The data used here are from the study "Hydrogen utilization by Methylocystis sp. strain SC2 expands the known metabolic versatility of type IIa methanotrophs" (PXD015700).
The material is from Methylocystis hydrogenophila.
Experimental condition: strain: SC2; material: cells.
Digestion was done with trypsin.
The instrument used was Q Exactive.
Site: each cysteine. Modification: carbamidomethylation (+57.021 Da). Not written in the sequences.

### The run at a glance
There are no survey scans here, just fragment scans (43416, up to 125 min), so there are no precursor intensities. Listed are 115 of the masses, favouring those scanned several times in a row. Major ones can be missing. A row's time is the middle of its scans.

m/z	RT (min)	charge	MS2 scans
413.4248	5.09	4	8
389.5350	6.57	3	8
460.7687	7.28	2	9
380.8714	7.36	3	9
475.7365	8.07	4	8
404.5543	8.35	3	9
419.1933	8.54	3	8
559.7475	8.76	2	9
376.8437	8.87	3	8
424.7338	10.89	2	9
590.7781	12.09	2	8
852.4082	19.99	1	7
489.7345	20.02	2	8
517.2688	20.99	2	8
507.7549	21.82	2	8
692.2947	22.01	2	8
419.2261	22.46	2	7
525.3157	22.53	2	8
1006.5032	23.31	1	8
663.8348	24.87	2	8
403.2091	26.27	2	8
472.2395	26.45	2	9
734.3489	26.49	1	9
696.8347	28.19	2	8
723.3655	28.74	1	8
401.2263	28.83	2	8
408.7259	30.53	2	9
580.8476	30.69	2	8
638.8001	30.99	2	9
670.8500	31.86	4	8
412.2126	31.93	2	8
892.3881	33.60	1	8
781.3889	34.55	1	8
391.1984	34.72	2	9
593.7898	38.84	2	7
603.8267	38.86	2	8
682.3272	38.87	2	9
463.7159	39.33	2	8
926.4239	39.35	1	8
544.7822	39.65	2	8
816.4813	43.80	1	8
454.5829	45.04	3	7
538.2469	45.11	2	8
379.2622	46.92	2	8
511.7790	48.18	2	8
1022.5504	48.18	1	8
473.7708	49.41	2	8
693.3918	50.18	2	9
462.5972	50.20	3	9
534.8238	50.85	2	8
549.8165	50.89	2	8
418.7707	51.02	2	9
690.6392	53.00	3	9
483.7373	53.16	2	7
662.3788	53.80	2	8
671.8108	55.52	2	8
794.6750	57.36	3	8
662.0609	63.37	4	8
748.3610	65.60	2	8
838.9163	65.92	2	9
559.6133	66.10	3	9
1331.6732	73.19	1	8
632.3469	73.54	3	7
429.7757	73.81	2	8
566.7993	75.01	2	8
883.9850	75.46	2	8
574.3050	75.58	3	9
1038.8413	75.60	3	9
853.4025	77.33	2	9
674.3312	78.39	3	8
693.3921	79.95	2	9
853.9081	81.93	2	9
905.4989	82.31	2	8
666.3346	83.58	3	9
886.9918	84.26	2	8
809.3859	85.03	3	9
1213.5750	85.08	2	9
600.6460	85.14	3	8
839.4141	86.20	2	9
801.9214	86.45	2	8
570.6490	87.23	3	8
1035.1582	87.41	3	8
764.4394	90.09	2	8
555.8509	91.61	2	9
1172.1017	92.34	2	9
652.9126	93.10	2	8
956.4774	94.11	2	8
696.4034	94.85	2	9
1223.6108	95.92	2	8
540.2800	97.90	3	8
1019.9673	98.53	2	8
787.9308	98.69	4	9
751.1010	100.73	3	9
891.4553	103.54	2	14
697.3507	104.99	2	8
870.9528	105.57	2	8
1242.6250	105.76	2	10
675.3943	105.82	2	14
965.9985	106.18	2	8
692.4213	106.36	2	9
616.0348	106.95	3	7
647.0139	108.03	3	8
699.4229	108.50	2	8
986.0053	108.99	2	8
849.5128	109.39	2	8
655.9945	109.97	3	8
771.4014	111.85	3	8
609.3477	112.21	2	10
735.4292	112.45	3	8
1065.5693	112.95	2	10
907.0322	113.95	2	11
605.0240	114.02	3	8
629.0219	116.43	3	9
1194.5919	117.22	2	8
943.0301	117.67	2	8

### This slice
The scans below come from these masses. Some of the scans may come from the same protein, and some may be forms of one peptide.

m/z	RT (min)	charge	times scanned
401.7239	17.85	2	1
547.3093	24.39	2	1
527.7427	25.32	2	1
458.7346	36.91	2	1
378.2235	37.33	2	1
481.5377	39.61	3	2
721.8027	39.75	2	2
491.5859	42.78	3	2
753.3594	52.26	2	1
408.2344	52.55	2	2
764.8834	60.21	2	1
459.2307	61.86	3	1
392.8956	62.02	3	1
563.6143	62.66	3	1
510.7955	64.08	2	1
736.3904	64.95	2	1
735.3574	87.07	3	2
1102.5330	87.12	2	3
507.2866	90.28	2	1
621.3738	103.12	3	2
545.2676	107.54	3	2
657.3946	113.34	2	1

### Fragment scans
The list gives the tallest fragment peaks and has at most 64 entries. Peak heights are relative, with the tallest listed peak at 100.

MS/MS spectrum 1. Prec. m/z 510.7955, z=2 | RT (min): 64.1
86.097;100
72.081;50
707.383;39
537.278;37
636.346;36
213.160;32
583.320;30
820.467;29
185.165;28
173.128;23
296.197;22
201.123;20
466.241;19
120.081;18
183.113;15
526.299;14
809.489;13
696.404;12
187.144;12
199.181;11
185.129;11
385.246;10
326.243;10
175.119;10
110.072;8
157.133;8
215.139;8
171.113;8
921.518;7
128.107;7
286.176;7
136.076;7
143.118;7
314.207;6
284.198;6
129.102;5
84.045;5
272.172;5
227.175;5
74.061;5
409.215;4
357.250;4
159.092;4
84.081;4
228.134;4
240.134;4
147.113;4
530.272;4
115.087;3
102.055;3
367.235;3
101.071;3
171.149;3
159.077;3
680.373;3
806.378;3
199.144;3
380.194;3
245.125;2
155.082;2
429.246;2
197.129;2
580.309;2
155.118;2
Peak annotations: 72.081 (imm. V); 74.061 (imm. T); 86.097 (imm. L/I); 120.081 (imm. F); 143.118 (internal AV-CO); 157.133 (internal LA-CO); 171.113 (internal AV); 173.128 (a2); 175.119 (y1); 183.113 (b2-H2O); 185.129 (internal LA); 187.144 (internal TL-CO); 197.129 (internal TL-H2O); 201.123 (b2); 215.139 (internal TL); 228.134 (internal VAG); 245.125 (y2-NH3); 284.198 (internal LAV); 286.176 (internal TLA); 296.197 (b3-H2O); 314.207 (b3); 357.250 (a4); 367.235 (b4-H2O); 385.246 (b4); 409.215 (y3); 466.241 (y4); 537.278 (y5); 636.346 (y6); 707.383 (y7); 820.467 (y8); 921.518 (y9)
Top candidate: VTLAVAGFSR
Assignment confidence: 0.99
Apparently also in the isolation window: LVLLGPPGAGK (2+), giving 147.113 (y1); 213.160 (b2); 326.243 (b3); 429.246 (y5); 526.299 (y6); 583.320 (y7); 696.404 (y8); 809.489 (y9)

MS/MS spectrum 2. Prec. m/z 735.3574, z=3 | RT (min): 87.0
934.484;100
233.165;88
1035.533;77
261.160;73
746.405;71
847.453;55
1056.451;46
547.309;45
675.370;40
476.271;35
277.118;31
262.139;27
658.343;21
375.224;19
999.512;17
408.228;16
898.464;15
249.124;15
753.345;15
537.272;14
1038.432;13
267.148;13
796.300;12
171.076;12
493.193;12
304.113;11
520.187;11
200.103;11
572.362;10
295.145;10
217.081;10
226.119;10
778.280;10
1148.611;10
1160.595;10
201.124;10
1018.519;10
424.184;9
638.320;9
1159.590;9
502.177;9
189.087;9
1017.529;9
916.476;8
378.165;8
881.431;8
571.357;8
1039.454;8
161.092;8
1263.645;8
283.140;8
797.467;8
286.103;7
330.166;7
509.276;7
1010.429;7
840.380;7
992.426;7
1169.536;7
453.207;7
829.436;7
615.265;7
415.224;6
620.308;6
Peak annotations: 161.092 (internal ST-CO); 171.076 (internal ST-H2O); 189.087 (internal ST); 200.103 (internal AQ); 217.081 (internal TD); 233.165 (a2); 249.124 (internal FE-CO); 261.160 (b2); 262.139 (y2); 267.148 (internal FF-CO); 277.118 (internal FE); 286.103 (internal TDS-H2O); 295.145 (internal FF); 304.113 (internal TDS); 330.166 (internal TDL); 375.224 (y3); 378.165 (internal FET); 408.228 (b3); 415.224 (y8-H2O 2+); 424.184 (internal FFE); 476.271 (y4); 493.193 (internal FETD); 509.276 (a4); 537.272 (b4); 547.309 (y5); 620.308 (b5-H2O); 638.320 (b5); 658.343 (y6-NH3); 675.370 (y6); 746.405 (y7); 753.345 (b6); 829.436 (y8-H2O); 840.380 (b7); 847.453 (y8); 916.476 (y9-H2O); 934.484 (y9); 1017.529 (y10-H2O); 1035.533 (y10); 1056.451 (b9); 1148.611 (y11); 1169.536 (b10); 1263.645 (y12)
Top candidate: IFFETDSTDLTSTAQATLDK
Assignment confidence: 0.99

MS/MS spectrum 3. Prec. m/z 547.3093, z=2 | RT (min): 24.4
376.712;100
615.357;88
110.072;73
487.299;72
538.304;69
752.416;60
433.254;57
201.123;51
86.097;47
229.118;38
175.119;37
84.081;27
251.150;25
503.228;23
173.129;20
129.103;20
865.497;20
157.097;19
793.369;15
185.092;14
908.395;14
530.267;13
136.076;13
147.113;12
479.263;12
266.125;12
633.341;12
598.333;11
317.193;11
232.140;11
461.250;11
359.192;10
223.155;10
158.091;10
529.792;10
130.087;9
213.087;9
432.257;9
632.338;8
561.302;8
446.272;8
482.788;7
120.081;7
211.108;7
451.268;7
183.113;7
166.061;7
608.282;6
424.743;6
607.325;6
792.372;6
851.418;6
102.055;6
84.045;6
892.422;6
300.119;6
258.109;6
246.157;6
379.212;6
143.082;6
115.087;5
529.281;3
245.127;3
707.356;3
Peak annotations: 84.045 (imm. E-H2O); 86.097 (imm. L/I); 102.055 (a1); 110.072 (imm. H); 115.087 (internal AA-CO); 143.082 (internal AA); 158.091 (y1-NH3); 175.119 (y1); 201.123 (a2); 211.108 (b2-H2O); 223.155 (internal LH-CO); 229.118 (b2); 246.157 (y2); 251.150 (internal LH); 266.125 (internal HQ); 317.193 (y3); 376.712 (y7 2+); 379.212 (internal LHQ); 433.254 (y8 2+); 451.268 (a4); 461.250 (b4-H2O); 479.263 (b4); 482.788 (y9 2+); 487.299 (y5); 538.304 (parent-H2O 2+); 598.333 (y6-NH3); 607.325 (b5); 615.357 (y6); 752.416 (y7); 865.497 (y8)
Top candidate: EVLHQGIAAR
Assignment confidence: 0.99

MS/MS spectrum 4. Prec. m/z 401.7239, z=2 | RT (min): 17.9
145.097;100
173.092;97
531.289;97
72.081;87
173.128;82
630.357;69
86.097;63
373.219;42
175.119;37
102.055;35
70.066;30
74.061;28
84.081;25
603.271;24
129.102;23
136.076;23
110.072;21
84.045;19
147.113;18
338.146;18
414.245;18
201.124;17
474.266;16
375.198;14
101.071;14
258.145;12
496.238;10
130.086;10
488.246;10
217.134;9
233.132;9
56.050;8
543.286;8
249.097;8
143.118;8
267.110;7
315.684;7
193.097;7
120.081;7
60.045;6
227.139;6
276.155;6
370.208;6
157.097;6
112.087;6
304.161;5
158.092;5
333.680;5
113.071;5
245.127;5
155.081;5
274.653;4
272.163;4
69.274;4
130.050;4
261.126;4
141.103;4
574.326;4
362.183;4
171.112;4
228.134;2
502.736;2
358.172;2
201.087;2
Peak annotations: 72.081 (imm. V); 74.061 (a1); 84.045 (imm. E-H2O); 102.055 (imm. E); 112.087 (imm. R-NH3); 129.102 (internal VG-CO); 143.118 (internal AV-CO); 145.097 (a2); 155.081 (b2-H2O); 157.097 (internal VG); 158.092 (y1-NH3); 171.112 (internal AV); 173.092 (b2); 175.119 (y1); 201.087 (internal AE); 228.134 (internal AVG); 272.163 (b3); 304.161 (y2); 315.684 (y6 2+); 358.172 (y3-NH3); 375.198 (y3); 474.266 (y4); 531.289 (y5); 630.357 (y6)
Top candidate: TAVGVAER
Assignment confidence: 0.99

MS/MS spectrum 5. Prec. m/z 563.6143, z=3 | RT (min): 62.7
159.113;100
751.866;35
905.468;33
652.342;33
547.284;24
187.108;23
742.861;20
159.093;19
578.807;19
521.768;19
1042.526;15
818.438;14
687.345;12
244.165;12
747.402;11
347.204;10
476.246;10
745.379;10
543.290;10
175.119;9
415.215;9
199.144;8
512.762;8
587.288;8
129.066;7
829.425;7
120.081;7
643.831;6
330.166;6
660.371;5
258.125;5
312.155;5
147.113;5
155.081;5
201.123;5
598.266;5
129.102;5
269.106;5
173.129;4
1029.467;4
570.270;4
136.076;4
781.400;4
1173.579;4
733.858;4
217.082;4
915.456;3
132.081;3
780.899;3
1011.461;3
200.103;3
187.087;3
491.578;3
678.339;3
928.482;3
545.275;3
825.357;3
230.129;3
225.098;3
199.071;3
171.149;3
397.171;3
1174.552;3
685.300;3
Peak annotations: 159.113 (a2); 173.129 (internal SL-CO); 175.119 (y1); 187.108 (b2); 199.071 (internal ES-H2O); 201.123 (internal SL); 217.082 (internal ES); 225.098 (internal HS); 269.106 (internal MH); 312.155 (internal ESL-H2O); 330.166 (internal ESL); 347.204 (y3); 512.762 (y10-H2O 2+); 521.768 (y10 2+); 547.284 (y5); 587.288 (y11 2+); 643.831 (y12 2+); 660.371 (y6); 678.339 (y13-H2O 2+); 687.345 (y13 2+); 742.861 (y14-H2O 2+); 747.402 (y7); 751.866 (y14 2+); 818.438 (y8); 905.468 (y9); 1011.461 (b10-H2O); 1029.467 (b10); 1042.526 (y10)
Top candidate: SVESLMHSASIGE[Methyl]ATR
Assignment confidence: 0.70
Could also be: something unlisted 0.30

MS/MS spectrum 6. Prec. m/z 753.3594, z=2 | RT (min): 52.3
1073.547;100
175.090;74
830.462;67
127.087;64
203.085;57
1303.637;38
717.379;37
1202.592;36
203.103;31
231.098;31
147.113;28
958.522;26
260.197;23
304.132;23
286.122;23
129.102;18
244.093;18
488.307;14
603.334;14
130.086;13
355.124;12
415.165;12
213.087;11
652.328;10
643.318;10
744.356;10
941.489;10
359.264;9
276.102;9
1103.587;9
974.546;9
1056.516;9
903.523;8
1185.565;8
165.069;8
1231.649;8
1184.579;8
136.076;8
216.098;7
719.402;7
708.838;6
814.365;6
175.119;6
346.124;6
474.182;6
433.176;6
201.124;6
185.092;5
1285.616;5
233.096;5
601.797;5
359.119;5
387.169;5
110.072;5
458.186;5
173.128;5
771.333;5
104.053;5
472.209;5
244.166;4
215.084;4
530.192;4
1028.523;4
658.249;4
Peak annotations: 104.053 (imm. M); 129.102 (y1-H2O); 130.086 (y1-NH3); 147.113 (y1); 175.090 (a2); 203.085 (b2); 203.103 (internal TE-CO); 213.087 (internal TE-H2O); 215.084 (internal MT-H2O); 216.098 (internal DQ-CO); 231.098 (internal TE); 233.096 (internal MT); 244.093 (internal DQ); 260.197 (y2); 286.122 (b3-H2O); 304.132 (b3); 346.124 (internal TED); 359.119 (internal NDE); 359.264 (y3); 415.165 (b4-H2O); 433.176 (b4); 458.186 (internal NDEV); 474.182 (internal TEDQ); 488.307 (y4); 530.192 (b5-H2O); 601.797 (y10 2+); 603.334 (y5); 643.318 (y11-H2O 2+); 652.328 (y11 2+); 658.249 (b6-H2O); 708.838 (y12-H2O 2+); 717.379 (y6); 744.356 (parent-H2O 2+); 771.333 (b7-H2O); 830.462 (y7); 941.489 (y8-NH3); 958.522 (y8); 1056.516 (y9-NH3); 1073.547 (y9); 1184.579 (y10-H2O); 1185.565 (y10-NH3); 1202.592 (y10); 1285.616 (y11-H2O); 1303.637 (y11)
Top candidate: AMTEDQLNDEVLK
Assignment confidence: 0.99

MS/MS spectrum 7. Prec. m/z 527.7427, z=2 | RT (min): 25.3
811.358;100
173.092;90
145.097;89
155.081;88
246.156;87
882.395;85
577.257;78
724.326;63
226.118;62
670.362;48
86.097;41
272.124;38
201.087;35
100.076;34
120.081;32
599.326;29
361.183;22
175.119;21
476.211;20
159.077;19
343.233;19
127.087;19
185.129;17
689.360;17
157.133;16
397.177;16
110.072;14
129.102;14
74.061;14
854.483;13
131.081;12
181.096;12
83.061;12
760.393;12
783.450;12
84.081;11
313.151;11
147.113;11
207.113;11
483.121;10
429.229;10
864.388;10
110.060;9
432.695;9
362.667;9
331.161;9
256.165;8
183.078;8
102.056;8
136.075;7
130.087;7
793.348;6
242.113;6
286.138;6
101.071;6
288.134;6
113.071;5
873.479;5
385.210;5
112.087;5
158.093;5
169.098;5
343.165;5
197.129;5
Peak annotations: 74.061 (imm. T); 112.087 (imm. R-NH3); 120.081 (imm. F); 131.081 (internal AS-CO); 145.097 (a2); 155.081 (b2-H2O); 158.093 (y1-NH3); 159.077 (internal AS); 173.092 (b2); 175.119 (y1); 226.118 (b3-H2O); 246.156 (y2); 313.151 (b4-H2O); 331.161 (b4); 361.183 (y3); 362.667 (y6 2+); 397.177 (y7-H2O 2+); 432.695 (y8-H2O 2+); 476.211 (y4); 577.257 (y5); 724.326 (y6); 793.348 (y7-H2O); 811.358 (y7); 864.388 (y8-H2O); 882.395 (y8)
Top candidate: ATASFTDDAR
Assignment confidence: 0.99

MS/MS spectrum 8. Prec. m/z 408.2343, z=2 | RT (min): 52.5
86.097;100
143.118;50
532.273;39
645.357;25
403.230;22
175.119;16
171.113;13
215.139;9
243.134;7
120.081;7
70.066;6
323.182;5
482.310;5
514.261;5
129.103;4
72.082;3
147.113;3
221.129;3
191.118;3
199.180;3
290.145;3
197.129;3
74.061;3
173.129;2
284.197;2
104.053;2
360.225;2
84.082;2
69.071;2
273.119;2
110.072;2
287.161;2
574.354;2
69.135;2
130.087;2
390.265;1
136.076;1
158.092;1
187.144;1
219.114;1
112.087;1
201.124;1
Peak annotations: 86.097 (imm. L/I); 112.087 (imm. R-NH3); 143.118 (a2); 158.092 (y1-NH3); 171.113 (b2); 175.119 (y1); 215.139 (internal LE-CO); 243.134 (internal LE); 284.197 (b3); 323.182 (y5 2+); 403.230 (y3); 514.261 (y4-H2O); 532.273 (y4); 645.357 (y5)
Top candidate: IGLEDLR
Assignment confidence: 0.60
Could also be: IGLELDR 0.10; something unlisted 0.30
These differ by one swap of neighbours.

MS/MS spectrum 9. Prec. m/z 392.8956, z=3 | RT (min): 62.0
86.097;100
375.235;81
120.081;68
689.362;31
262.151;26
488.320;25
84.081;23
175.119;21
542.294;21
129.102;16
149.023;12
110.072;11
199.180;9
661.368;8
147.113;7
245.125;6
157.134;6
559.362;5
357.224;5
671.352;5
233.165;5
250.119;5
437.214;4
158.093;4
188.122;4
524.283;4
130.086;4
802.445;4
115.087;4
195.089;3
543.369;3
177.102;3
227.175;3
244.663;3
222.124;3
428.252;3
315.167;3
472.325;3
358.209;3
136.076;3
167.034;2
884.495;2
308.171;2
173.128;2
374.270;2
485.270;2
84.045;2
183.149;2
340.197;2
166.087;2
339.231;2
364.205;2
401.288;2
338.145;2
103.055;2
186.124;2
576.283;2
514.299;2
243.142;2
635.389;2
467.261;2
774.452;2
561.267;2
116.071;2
Peak annotations: 84.045 (imm. E-H2O); 84.081 (imm. K-NH3); 86.097 (imm. L/I); 120.081 (imm. F); 158.093 (y1-NH3); 175.119 (y1); 186.124 (b2); 188.122 (y3 2+); 199.180 (internal IL-CO); 227.175 (internal IL); 243.142 (b5 2+); 244.663 (y4 2+); 245.125 (y2-NH3); 262.151 (y2); 315.167 (b3); 357.224 (y3-H2O); 358.209 (y3-NH3); 375.235 (y3); 428.252 (b4); 467.261 (b5-H2O); 485.270 (b5); 488.320 (y4); 514.299 (a6); 524.283 (b6-H2O); 542.294 (b6); 635.389 (y5); 661.368 (a7); 671.352 (b7-H2O); 689.362 (b7); 774.452 (a8); 802.445 (b8)
Top candidate: KGELGGFILSR
Assignment confidence: 0.99

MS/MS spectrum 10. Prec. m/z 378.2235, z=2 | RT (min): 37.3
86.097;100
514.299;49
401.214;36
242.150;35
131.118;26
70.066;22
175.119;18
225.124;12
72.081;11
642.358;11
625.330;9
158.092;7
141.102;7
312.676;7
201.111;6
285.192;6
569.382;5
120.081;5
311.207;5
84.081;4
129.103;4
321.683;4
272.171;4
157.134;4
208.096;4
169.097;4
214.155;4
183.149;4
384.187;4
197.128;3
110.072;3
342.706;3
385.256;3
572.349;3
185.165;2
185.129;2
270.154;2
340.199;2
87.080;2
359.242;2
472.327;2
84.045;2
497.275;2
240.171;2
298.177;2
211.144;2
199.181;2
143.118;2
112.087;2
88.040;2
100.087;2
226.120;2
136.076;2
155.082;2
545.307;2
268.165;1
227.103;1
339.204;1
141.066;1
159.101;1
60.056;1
Peak annotations: 70.066 (imm. P); 84.045 (imm. E-H2O); 86.097 (imm. L/I); 112.087 (imm. R-NH3); 157.134 (a2); 158.092 (y1-NH3); 175.119 (y1); 183.149 (internal LP-CO); 185.129 (b2); 211.144 (internal LP); 214.155 (a3); 227.103 (internal PE); 242.150 (b3); 268.165 (internal GLP); 342.706 (y6 2+); 384.187 (y3-NH3); 401.214 (y3); 497.275 (y4-NH3); 514.299 (y4)
Top candidate: ALGLPER
Assignment confidence: 0.50
Could also be: something unlisted 0.50

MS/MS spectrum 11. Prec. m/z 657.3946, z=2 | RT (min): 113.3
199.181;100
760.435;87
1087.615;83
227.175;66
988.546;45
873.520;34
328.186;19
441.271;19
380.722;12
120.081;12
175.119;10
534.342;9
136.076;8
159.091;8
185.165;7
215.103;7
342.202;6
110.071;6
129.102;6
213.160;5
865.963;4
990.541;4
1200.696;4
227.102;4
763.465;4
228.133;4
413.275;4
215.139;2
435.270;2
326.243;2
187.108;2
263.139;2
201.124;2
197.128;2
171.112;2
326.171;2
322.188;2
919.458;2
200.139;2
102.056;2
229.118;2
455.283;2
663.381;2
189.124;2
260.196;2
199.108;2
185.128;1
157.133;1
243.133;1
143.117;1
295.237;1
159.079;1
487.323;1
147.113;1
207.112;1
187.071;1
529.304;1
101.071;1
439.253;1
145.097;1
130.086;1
Peak annotations: 102.056 (imm. E); 120.081 (imm. F); 175.119 (y1); 185.165 (internal IV-CO); 187.108 (internal VD-CO); 199.108 (internal PE-CO); 199.181 (a2); 201.124 (internal DL-CO); 213.160 (internal IV); 215.103 (internal VD); 227.102 (internal PE); 227.175 (b2); 229.118 (internal DL); 322.188 (y2); 326.171 (internal DLP); 326.243 (b3); 328.186 (internal IVD); 342.202 (internal EVL); 380.722 (y6 2+); 413.275 (a4); 435.270 (y3); 439.253 (internal LPEV); 441.271 (b4); 534.342 (y4); 663.381 (y5); 760.435 (y6); 873.520 (y7); 988.546 (y8); 1087.615 (y9); 1200.696 (y10)
Top candidate: IIVDLPEVLFR
Assignment confidence: 0.99

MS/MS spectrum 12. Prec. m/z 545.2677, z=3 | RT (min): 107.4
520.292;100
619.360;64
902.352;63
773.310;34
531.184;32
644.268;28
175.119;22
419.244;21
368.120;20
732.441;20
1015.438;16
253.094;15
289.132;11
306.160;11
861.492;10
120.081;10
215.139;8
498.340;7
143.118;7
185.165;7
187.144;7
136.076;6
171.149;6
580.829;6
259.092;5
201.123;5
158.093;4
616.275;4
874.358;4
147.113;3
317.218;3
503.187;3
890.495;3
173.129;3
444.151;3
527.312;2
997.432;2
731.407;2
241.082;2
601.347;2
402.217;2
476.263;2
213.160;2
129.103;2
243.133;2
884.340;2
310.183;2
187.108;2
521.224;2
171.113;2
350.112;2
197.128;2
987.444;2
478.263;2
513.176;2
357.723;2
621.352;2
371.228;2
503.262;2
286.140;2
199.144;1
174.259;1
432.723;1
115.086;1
Peak annotations: 136.076 (imm. Y); 158.093 (y1-NH3); 173.129 (internal VT-CO); 175.119 (y1); 185.165 (internal LV-CO); 187.144 (internal TI-CO); 197.128 (internal TI-H2O); 201.123 (internal VT); 213.160 (internal LV); 215.139 (internal TI); 241.082 (internal EE-H2O); 243.133 (internal LE); 253.094 (b2); 259.092 (internal EE); 289.132 (y2-NH3); 306.160 (y2); 310.183 (y5 2+); 350.112 (b3-H2O); 357.723 (y6-H2O 2+); 368.120 (b3); 402.217 (y3-NH3); 419.244 (y3); 503.187 (a4); 503.262 (y4-NH3); 513.176 (b4-H2O); 520.292 (y4); 521.224 (internal DYLE); 531.184 (b4); 601.347 (y5-H2O); 616.275 (a5); 619.360 (y5); 644.268 (b5); 732.441 (y6); 773.310 (b6); 861.492 (y7); 874.358 (a7); 884.340 (b7-H2O); 902.352 (b7); 987.444 (a8); 997.432 (b8-H2O); 1015.438 (b8)
Top candidate: DHDYLEELVTIMR
Assignment confidence: 0.99

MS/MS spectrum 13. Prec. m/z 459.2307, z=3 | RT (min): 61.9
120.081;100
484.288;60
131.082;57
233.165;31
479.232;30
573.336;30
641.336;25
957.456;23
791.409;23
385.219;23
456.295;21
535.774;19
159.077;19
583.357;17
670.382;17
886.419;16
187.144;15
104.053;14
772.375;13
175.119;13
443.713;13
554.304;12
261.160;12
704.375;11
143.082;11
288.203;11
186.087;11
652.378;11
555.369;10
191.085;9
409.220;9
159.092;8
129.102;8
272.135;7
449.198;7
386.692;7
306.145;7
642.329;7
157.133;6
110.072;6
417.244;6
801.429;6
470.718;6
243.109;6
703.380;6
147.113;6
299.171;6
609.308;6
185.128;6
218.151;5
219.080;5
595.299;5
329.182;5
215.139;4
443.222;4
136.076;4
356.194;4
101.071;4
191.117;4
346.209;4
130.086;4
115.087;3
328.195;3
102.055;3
Peak annotations: 102.055 (imm. E); 104.053 (imm. M); 110.072 (imm. H); 120.081 (imm. F); 131.082 (a2); 157.133 (internal LA-CO); 159.077 (b2); 175.119 (y1); 185.128 (internal LA); 186.087 (internal AN); 191.085 (internal MS-CO); 219.080 (internal MS); 233.165 (internal FL-CO); 261.160 (internal FL); 288.203 (y2); 299.171 (internal LAN); 306.145 (b3); 386.692 (y6 2+); 417.244 (y3); 443.713 (y7 2+); 470.718 (y8-NH3 2+); 479.232 (y8 2+); 535.774 (y9 2+); 554.304 (y4); 609.308 (y10 2+); 641.336 (y5); 772.375 (y6); 886.419 (y7); 957.456 (y8)
Top candidate: SAFLANMSHELR
Assignment confidence: 0.99

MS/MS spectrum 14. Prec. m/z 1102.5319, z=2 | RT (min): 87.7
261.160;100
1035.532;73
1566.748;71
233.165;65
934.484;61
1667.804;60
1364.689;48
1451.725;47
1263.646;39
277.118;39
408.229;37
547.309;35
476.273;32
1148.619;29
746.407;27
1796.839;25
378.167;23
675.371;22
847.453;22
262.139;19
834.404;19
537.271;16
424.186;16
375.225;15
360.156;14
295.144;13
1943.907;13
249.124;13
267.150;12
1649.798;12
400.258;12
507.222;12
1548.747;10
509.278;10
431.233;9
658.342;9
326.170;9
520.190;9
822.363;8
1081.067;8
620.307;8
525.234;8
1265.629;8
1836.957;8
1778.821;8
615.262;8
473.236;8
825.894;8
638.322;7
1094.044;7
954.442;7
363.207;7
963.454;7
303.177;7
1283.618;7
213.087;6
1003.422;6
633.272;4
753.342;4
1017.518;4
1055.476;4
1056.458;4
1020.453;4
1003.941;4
Same neutral mass as scan 2, in a different charge state. Shared peaks include that scan's y5, y6, y7, y8, y9, y10, y11 and y12.
Peak annotations: 233.165 (a2); 249.124 (internal FE-CO); 261.160 (b2); 262.139 (y2); 267.150 (internal FF-CO); 277.118 (internal FE); 295.144 (internal FF); 360.156 (internal FET-H2O); 375.225 (y3); 378.167 (internal FET); 408.229 (b3); 424.186 (internal FFE); 476.273 (y4); 509.278 (a4); 525.234 (internal FFET); 537.271 (b4); 547.309 (y5); 620.307 (b5-H2O); 638.322 (b5); 658.342 (y6-NH3); 675.371 (y6); 746.407 (y7); 753.342 (b6); 822.363 (b7-H2O); 825.894 (y16-NH3 2+); 834.404 (y16 2+); 847.453 (y8); 934.484 (y9); 963.454 (y18-H2O 2+); 1017.518 (y10-H2O); 1035.532 (y10); 1056.458 (b9); 1148.619 (y11); 1263.646 (y12); 1364.689 (y13); 1451.725 (y14); 1548.747 (y15-H2O); 1566.748 (y15); 1649.798 (y16-H2O); 1667.804 (y16); 1778.821 (y17-H2O); 1796.839 (y17); 1943.907 (y18)
Top candidate: IFFETDSTDLTSTAQATLDK
Assignment confidence: 0.99

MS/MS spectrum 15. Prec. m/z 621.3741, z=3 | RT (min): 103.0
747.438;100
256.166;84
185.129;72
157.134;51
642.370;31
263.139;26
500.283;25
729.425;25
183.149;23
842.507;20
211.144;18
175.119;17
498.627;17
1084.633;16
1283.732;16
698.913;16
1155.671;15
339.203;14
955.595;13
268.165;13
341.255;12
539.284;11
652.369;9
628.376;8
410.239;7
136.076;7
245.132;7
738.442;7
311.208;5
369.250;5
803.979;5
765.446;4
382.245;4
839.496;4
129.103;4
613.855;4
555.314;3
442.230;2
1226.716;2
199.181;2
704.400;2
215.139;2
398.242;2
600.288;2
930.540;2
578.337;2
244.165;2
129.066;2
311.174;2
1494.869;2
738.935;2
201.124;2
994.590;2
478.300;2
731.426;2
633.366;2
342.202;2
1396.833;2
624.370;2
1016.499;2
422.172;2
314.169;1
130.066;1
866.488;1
Peak annotations: 129.066 (internal GA); 157.134 (a2); 175.119 (y1); 183.149 (internal IP-CO); 185.129 (b2); 211.144 (internal IP); 215.139 (internal LT); 256.166 (b3); 268.165 (internal PLG); 314.169 (internal AEL); 339.203 (internal PLGA); 341.255 (a4); 369.250 (b4); 410.239 (internal PLGAA); 478.300 (y8 2+); 500.283 (y4); 539.284 (internal PLGAAE); 578.337 (y10 2+); 613.855 (y11 2+); 628.376 (y5); 633.366 (y12-H2O 2+); 642.370 (y12 2+); 698.913 (y13 2+); 729.425 (y6); 747.438 (y14 2+); 803.979 (y15 2+); 839.496 (y16 2+); 842.507 (y7); 955.595 (y8); 1084.633 (y9); 1155.671 (y10); 1226.716 (y11); 1283.732 (y12)
Top candidate: ALAIPLGAAELLTKPIDR
Assignment confidence: 0.99

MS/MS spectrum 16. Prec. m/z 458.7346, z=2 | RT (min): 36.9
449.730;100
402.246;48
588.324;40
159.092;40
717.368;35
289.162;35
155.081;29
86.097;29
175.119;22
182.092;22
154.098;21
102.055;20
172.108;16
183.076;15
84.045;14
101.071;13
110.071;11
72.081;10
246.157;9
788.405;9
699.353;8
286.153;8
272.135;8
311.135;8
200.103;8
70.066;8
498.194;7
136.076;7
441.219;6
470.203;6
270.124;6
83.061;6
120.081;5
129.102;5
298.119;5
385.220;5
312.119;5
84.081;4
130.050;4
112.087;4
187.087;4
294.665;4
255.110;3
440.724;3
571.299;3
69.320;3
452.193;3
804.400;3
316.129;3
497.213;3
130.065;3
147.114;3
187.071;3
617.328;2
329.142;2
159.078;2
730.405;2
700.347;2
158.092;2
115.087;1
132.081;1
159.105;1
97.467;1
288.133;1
Peak annotations: 84.045 (imm. E-H2O); 86.097 (imm. L/I); 101.071 (a1); 102.055 (imm. E); 112.087 (imm. R-NH3); 158.092 (y1-NH3); 159.092 (imm. W); 172.108 (a2); 175.119 (y1); 182.092 (b2-H2O); 183.076 (b2-NH3); 200.103 (b2); 272.135 (y2-NH3); 286.153 (y4-NH3 2+); 288.133 (internal EW-CO); 289.162 (y2); 294.665 (y4 2+); 298.119 (internal EW-H2O); 311.135 (b3-H2O); 312.119 (b3-NH3); 316.129 (internal EW); 329.142 (b3); 385.220 (y3-NH3); 402.246 (y3); 449.730 (parent-H2O 2+); 497.213 (b4-H2O); 498.194 (b4-NH3); 571.299 (y4-NH3); 588.324 (y4); 699.353 (y5-H2O); 700.347 (y5-NH3); 717.368 (y5); 788.405 (y6)
Top candidate: QAEWLNR
Assignment confidence: 0.99

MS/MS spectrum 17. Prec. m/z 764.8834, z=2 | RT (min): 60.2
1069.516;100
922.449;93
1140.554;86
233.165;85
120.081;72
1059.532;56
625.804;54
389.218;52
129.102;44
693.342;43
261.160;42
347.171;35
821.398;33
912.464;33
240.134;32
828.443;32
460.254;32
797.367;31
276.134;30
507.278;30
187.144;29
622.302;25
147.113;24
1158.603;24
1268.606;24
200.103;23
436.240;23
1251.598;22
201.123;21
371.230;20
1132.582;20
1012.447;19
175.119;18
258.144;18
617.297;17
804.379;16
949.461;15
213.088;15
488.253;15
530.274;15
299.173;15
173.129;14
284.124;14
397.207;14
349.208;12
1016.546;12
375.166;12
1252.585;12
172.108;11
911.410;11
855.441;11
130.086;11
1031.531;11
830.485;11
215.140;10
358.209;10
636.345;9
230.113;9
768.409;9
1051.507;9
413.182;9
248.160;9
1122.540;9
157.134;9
Peak annotations: 120.081 (imm. F); 129.102 (y1-H2O); 130.086 (y1-NH3); 147.113 (y1); 172.108 (internal QA-CO); 200.103 (internal QA); 230.113 (internal TQ); 233.165 (a2); 248.160 (y2); 261.160 (b2); 276.134 (internal FQ); 347.171 (y7 2+); 349.208 (y3); 389.218 (b3); 436.240 (y4); 460.254 (b4); 507.278 (y5); 622.302 (y6); 625.804 (y12-H2O 2+); 693.342 (y7); 804.379 (y8-NH3); 821.398 (y8); 922.449 (y9); 1051.507 (y10-H2O); 1069.516 (y10); 1122.540 (y11-H2O); 1140.554 (y11); 1268.606 (y12)
Top candidate: LFQAFTQADASTTK
Assignment confidence: 0.99

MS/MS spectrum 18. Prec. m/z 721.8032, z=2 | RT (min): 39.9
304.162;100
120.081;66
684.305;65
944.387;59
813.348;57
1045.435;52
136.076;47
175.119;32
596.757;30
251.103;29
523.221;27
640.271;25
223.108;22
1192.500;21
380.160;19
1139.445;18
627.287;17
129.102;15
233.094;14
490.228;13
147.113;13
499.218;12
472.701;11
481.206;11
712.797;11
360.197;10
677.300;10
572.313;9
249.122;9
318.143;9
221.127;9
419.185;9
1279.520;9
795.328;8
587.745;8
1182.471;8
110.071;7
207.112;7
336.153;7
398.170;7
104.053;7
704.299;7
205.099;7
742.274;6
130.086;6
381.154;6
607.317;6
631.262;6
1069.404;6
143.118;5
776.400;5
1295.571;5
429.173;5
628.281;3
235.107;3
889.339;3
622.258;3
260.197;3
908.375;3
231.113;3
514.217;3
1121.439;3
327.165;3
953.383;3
Peak annotations: 104.053 (imm. M); 110.071 (imm. H); 120.081 (imm. F); 136.076 (imm. Y); 175.119 (y1); 207.112 (internal SF-CO); 221.127 (internal FT-CO); 223.108 (a2); 231.113 (internal FT-H2O); 233.094 (b2-H2O); 235.107 (internal SF); 249.122 (internal FT); 251.103 (b2); 304.162 (y2); 318.143 (internal SFT-H2O); 336.153 (internal SFT); 380.160 (b3-H2O); 381.154 (internal GHAD); 398.170 (b3); 419.185 (y3); 472.701 (y8 2+); 481.206 (b4-H2O); 490.228 (y4); 499.218 (b4); 514.217 (y9-H2O 2+); 523.221 (y9 2+); 587.745 (y10-H2O 2+); 596.757 (y10 2+); 627.287 (y5); 631.262 (y11-H2O 2+); 640.271 (y11 2+); 684.305 (y6); 712.797 (parent-H2O 2+); 813.348 (y7); 944.387 (y8); 953.383 (b8); 1045.435 (y9); 1121.439 (b10-H2O); 1139.445 (b10); 1192.500 (y10)
Top candidate: YSFTMEGHADER
Assignment confidence: 0.99

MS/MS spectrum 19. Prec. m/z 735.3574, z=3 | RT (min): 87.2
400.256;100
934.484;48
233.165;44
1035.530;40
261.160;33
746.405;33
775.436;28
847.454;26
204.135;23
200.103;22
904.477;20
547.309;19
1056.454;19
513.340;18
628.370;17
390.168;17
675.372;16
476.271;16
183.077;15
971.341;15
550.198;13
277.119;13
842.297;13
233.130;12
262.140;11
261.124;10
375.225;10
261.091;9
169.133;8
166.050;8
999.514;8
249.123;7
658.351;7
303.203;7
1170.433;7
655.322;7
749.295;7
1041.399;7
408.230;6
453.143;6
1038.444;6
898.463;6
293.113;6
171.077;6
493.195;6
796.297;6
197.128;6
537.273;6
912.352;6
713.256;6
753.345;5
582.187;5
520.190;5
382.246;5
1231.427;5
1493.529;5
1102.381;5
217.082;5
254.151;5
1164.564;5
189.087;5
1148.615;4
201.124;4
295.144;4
The same precursor as scan 2 and at about the same time. Recurring here: that scan's y4, y5, y6, y7, y8, y9, y10 and y11.
Peak annotations: 171.077 (internal ST-H2O); 189.087 (internal ST); 217.082 (internal TD); 233.165 (a2); 249.123 (internal FE-CO); 261.160 (b2); 262.140 (y2); 277.119 (internal FE); 295.144 (internal FF); 375.225 (y3); 408.230 (b3); 476.271 (y4); 493.195 (internal FETD); 537.273 (b4); 547.309 (y5); 675.372 (y6); 746.405 (y7); 753.345 (b6); 847.454 (y8); 934.484 (y9); 1035.530 (y10); 1038.444 (b9-H2O); 1056.454 (b9); 1148.615 (y11)
Top candidate: IFFETDSTDLTSTAQATLDK
Assignment confidence: 0.99
Apparently also in the isolation window: AQPYECYEEMEFDIPVGK (3+), giving 200.103 (b2); 204.135 (y2); 303.203 (y3); 400.256 (y4); 513.340 (y5); 628.370 (y6); 749.295 (b6); 775.436 (y7); 904.477 (y8); 912.352 (b7); 1041.399 (b8); 1164.564 (y10)

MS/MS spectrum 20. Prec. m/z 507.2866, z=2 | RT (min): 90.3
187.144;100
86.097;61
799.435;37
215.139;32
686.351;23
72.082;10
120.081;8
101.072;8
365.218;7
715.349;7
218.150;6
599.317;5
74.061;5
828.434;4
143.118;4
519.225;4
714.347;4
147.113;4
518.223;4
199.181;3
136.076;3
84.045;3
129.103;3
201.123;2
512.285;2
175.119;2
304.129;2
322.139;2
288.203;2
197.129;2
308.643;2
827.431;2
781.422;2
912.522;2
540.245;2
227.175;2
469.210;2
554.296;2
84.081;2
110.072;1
Peak annotations: 74.061 (a1); 84.081 (imm. K-NH3); 86.097 (imm. L/I); 120.081 (imm. F); 129.103 (y1-H2O); 147.113 (y1); 187.144 (a2); 197.129 (b2-H2O); 199.181 (internal LL-CO); 201.123 (y2-NH3); 215.139 (b2); 218.150 (y2); 227.175 (internal LL); 304.129 (internal SSF-H2O); 322.139 (internal SSF); 365.218 (y3); 469.210 (internal SSFF); 512.285 (y4); 599.317 (y5); 686.351 (y6); 781.422 (y7-H2O); 799.435 (y7); 912.522 (y8)
Top candidate: TLLSSFFAK
Assignment confidence: 0.99

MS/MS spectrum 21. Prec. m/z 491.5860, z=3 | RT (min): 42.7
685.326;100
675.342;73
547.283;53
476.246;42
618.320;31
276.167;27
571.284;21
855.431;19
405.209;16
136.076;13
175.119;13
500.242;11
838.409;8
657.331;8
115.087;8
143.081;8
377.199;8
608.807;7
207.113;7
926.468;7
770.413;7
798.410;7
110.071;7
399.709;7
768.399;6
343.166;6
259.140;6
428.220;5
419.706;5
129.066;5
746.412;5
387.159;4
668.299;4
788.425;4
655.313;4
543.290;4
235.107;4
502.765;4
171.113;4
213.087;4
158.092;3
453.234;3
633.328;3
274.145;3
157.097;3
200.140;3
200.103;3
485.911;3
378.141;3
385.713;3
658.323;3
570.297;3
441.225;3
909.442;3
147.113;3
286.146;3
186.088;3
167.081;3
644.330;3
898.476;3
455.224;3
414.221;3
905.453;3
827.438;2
Peak annotations: no assignments
Top candidate: unassigned

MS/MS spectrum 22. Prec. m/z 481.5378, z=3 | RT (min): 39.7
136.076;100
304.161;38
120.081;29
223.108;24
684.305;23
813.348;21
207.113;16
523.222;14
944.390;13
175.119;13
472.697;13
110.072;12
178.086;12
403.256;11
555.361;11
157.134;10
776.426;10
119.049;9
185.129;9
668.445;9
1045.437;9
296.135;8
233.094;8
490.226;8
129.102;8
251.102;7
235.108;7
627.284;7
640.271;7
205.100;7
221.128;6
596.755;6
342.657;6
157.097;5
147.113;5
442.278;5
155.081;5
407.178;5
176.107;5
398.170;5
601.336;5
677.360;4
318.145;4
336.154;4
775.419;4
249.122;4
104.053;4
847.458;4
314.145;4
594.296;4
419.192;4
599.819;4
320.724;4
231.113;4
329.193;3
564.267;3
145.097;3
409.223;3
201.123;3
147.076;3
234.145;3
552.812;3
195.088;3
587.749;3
Same neutral mass as scan 18, in a different charge state and at about the same time. Recurring here: scan 18's y6, y7, y8, y8 2+, y9, y9 2+, y10 2+ and y11 2+.
Peak annotations: 104.053 (imm. M); 110.072 (imm. H); 120.081 (imm. F); 136.076 (imm. Y); 175.119 (y1); 195.088 (internal GH); 207.113 (internal SF-CO); 221.128 (internal FT-CO); 223.108 (a2); 231.113 (internal FT-H2O); 233.094 (b2-H2O); 235.108 (internal SF); 249.122 (internal FT); 251.102 (b2); 304.161 (y2); 314.145 (y5 2+); 318.145 (internal SFT-H2O); 336.154 (internal SFT); 342.657 (y6 2+); 398.170 (b3); 407.178 (y7 2+); 419.192 (y3); 472.697 (y8 2+); 490.226 (y4); 523.222 (y9 2+); 587.749 (y10-H2O 2+); 596.755 (y10 2+); 627.284 (y5); 640.271 (y11 2+); 684.305 (y6); 813.348 (y7); 944.390 (y8); 1045.437 (y9)
Top candidate: YSFTMEGHADER
Assignment confidence: 0.99

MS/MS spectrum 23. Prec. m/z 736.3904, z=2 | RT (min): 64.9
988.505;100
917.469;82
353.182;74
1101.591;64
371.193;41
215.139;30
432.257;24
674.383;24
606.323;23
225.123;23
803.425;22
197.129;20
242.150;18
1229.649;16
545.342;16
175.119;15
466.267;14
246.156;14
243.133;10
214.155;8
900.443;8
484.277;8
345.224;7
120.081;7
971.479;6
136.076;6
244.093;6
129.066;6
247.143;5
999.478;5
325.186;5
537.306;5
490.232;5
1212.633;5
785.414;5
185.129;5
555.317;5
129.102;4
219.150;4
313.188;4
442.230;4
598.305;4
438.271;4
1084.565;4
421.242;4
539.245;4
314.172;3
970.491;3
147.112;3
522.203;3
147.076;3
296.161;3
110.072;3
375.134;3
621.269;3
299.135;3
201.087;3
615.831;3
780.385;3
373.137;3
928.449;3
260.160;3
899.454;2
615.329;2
Peak annotations: 175.119 (y1); 185.129 (internal LA); 214.155 (internal LQ-CO); 215.139 (a2); 225.123 (b2-H2O); 242.150 (internal LQ); 243.133 (b2); 244.093 (internal NE); 246.156 (y2); 313.188 (internal QLA); 345.224 (y3); 353.182 (b3-H2O); 371.193 (b3); 373.137 (internal NEE); 432.257 (y4); 466.267 (b4-H2O); 484.277 (b4); 537.306 (b5-H2O); 545.342 (y5); 555.317 (b5); 606.323 (y11-H2O 2+); 615.329 (y11 2+); 615.831 (y11 2+ isotope); 674.383 (y6); 780.385 (b7-H2O); 785.414 (y7-H2O); 803.425 (y7); 899.454 (y8-H2O); 900.443 (y8-NH3); 917.469 (y8); 970.491 (y9-H2O); 971.479 (y9-NH3); 988.505 (y9); 1084.565 (y10-NH3); 1101.591 (y10); 1212.633 (y11-NH3); 1229.649 (y11)
Top candidate: ELQLANEELSVAR
Assignment confidence: 0.99

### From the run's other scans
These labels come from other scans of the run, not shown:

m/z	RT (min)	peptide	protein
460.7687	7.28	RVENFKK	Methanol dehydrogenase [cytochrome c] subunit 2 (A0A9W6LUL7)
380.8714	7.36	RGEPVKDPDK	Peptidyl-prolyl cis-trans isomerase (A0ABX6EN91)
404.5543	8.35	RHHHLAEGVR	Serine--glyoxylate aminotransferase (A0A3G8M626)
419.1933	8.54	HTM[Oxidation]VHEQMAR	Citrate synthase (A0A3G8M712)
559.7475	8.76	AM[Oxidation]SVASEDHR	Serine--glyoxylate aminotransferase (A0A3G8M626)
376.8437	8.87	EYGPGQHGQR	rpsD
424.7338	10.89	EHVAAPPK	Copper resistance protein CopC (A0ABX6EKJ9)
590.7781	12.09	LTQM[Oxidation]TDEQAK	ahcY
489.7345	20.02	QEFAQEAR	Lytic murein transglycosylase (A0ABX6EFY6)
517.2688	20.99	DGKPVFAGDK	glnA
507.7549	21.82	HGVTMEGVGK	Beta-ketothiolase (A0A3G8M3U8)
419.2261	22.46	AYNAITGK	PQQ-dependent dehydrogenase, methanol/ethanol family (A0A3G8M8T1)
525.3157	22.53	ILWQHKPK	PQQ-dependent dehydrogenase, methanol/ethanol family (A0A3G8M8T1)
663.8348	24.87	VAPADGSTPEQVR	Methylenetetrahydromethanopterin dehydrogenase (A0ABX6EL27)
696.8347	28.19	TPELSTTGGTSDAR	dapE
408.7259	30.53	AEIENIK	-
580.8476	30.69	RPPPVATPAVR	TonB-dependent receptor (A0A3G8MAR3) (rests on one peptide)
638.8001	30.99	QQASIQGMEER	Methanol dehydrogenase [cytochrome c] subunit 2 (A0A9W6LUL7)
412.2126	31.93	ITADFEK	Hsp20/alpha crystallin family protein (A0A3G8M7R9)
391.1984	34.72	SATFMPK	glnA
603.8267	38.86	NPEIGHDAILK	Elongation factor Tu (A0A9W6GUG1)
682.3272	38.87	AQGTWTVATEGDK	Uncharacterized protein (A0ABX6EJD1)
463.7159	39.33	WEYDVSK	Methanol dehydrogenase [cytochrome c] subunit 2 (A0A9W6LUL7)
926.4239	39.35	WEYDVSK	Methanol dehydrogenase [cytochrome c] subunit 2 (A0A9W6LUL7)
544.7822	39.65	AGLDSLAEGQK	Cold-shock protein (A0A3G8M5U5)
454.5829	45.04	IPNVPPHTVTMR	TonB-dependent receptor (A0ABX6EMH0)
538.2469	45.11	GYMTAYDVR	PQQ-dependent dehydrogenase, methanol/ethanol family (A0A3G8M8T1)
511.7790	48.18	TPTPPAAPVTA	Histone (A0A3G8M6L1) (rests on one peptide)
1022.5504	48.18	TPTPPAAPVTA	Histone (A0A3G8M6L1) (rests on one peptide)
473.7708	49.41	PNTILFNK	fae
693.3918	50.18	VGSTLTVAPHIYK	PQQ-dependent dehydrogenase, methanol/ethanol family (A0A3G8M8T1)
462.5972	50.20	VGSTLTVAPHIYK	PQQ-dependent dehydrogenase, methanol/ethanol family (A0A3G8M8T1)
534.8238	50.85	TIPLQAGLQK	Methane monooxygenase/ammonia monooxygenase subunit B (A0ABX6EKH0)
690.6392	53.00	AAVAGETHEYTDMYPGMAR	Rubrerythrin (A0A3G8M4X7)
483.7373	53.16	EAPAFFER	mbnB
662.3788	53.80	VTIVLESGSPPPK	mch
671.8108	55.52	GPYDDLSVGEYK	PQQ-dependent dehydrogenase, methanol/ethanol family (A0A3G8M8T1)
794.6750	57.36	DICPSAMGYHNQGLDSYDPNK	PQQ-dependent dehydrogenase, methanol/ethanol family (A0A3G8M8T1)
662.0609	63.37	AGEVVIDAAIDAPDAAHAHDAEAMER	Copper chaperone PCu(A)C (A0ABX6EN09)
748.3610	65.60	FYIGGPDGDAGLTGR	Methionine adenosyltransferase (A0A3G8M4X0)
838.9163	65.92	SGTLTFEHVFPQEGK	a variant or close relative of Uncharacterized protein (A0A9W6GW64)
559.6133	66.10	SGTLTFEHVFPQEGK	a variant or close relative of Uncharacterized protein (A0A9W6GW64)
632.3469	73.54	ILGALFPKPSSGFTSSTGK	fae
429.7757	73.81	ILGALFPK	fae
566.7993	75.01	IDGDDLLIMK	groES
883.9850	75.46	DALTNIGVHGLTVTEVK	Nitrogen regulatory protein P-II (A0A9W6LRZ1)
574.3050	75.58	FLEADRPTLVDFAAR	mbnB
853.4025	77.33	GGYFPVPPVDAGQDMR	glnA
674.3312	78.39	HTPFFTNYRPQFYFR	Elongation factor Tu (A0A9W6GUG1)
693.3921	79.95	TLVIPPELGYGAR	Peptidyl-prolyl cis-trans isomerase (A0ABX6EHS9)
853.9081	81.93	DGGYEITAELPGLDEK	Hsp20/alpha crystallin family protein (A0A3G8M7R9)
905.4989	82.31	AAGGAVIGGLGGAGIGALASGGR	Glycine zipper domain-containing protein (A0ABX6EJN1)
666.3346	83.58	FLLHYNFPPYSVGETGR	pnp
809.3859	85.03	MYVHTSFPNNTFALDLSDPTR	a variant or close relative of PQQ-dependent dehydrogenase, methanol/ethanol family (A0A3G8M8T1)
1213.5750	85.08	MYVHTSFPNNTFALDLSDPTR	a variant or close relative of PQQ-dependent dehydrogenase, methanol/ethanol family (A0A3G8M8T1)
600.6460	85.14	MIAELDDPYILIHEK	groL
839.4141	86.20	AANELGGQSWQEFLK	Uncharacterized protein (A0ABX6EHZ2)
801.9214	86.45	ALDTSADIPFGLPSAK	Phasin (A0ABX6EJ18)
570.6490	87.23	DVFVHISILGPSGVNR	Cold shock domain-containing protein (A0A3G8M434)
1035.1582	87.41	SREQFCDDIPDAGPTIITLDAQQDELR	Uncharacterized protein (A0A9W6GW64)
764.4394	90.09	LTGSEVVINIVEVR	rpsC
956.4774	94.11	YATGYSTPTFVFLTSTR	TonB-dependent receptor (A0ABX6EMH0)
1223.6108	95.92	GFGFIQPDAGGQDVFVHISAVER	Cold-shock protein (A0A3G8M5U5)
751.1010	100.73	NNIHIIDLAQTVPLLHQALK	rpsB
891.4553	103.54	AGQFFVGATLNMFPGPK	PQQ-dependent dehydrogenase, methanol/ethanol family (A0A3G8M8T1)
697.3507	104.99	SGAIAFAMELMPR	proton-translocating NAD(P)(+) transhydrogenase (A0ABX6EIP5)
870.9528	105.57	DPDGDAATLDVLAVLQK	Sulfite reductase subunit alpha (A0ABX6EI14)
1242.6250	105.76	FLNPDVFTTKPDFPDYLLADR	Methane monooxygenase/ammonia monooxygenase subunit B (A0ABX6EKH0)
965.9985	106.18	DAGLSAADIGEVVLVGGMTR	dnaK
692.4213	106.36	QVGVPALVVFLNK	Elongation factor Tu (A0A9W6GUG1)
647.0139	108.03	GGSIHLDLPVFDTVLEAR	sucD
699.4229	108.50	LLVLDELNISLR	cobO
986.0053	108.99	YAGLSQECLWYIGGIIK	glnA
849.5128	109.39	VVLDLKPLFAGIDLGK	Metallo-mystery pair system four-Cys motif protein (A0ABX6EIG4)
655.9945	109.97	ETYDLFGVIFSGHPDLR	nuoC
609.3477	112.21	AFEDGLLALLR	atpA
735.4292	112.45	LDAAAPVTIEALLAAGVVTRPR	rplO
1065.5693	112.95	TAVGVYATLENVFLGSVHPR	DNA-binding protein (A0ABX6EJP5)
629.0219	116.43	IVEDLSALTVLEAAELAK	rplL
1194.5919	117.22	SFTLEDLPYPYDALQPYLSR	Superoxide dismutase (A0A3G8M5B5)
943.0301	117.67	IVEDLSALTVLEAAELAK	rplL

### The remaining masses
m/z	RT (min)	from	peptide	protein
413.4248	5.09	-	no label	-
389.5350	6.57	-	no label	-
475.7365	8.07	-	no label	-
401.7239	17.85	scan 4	TAVGVAER	a variant or close relative of histidine kinase (A0A3G8M860)
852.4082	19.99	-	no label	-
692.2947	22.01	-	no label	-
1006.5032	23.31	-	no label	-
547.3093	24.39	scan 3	EVLHQGIAAR	Hsp20 family protein (A0ABX6EN77)
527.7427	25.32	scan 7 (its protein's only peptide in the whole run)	ATASFTDDAR	DUF447 family protein (A0ABX6ELB6) (rests on one peptide)
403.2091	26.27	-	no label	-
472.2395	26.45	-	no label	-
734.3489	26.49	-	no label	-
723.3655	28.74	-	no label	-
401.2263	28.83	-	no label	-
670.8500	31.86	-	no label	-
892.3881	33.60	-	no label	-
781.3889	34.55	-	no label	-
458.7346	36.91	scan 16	QAEWLNR	pal
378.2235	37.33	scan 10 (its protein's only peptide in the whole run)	ALGLPER (uncertain)	rlmN, if the peptide is right (rests on one peptide)
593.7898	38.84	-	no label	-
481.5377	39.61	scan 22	YSFTMEGHADER	pal
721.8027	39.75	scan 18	YSFTMEGHADER	pal
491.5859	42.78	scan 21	no label	-
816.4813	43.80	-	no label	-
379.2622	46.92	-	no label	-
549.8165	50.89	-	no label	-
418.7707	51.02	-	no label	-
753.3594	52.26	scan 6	AMTEDQLNDEVLK	rpmC
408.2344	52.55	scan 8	IGLEDLR (uncertain)	Acriflavine resistance protein B (A0A9W6GRF5), if the peptide is right
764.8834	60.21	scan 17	LFQAFTQADASTTK	histidine kinase (A0A3G8M860)
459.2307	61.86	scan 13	SAFLANMSHELR	histidine kinase (A0A3G8M860)
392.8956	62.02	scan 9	KGELGGFILSR	GNAT family N-acetyltransferase (A0ABX6EHS0)
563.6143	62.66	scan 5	SVESLMHSASIGE[Methyl]ATR (uncertain)	histidine kinase (A0A3G8M860), if the peptide is right
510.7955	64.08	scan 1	VTLAVAGFSR	Hsp20 family protein (A0ABX6EN77)
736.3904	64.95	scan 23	ELQLANEELSVAR	histidine kinase (A0A3G8M860)
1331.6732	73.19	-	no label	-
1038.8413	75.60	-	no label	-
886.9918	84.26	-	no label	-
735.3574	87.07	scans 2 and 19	IFFETDSTDLTSTAQATLDK	pal
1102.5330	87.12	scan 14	IFFETDSTDLTSTAQATLDK	pal
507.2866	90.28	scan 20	TLLSSFFAK	GNAT family N-acetyltransferase (A0ABX6EHS0)
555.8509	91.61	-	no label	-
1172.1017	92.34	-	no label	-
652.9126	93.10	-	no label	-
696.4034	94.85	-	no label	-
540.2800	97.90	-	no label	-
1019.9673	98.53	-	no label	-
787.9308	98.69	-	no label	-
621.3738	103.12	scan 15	ALAIPLGAAELLTKPIDR	histidine kinase (A0A3G8M860)
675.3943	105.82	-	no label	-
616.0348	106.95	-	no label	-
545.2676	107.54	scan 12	DHDYLEELVTIMR	histidine kinase (A0A3G8M860)
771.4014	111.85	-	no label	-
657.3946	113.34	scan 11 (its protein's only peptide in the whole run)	IIVDLPEVLFR	N-acetylmuramoyl-L-alanine amidase (A0A3G8M757) (rests on one peptide)
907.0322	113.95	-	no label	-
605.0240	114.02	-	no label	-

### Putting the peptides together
- Scans 1 and 3: 2 peptides of Hsp20 family protein (F7D13_15550, A0ABX6EN77, Methylocystis rosea). These scans cover residues 50-59 and 87-96 of its 154 residues.
- Scans 2, 14, 16, 18, 19 and 22: 3 peptides of Peptidoglycan-associated lipoprotein (pal, A0ABX6EKX6, Methylocystis rosea). These scans cover residues 68-94 and 98-109 of its 175 residues.
- Scans 4, 12, 13, 15, 17 and 23: 6 peptides of histidine kinase (EHO51_11865, A0A3G8M860, Methylocystis rosea) or of its close relatives. Scan 5 may belong here too.
- Scans 9 and 20: 2 peptides of GNAT family N-acetyltransferase (F7D13_02560, A0ABX6EHS0, Methylocystis rosea). These scans cover residues 2-10 and 63-73 of its 162 residues.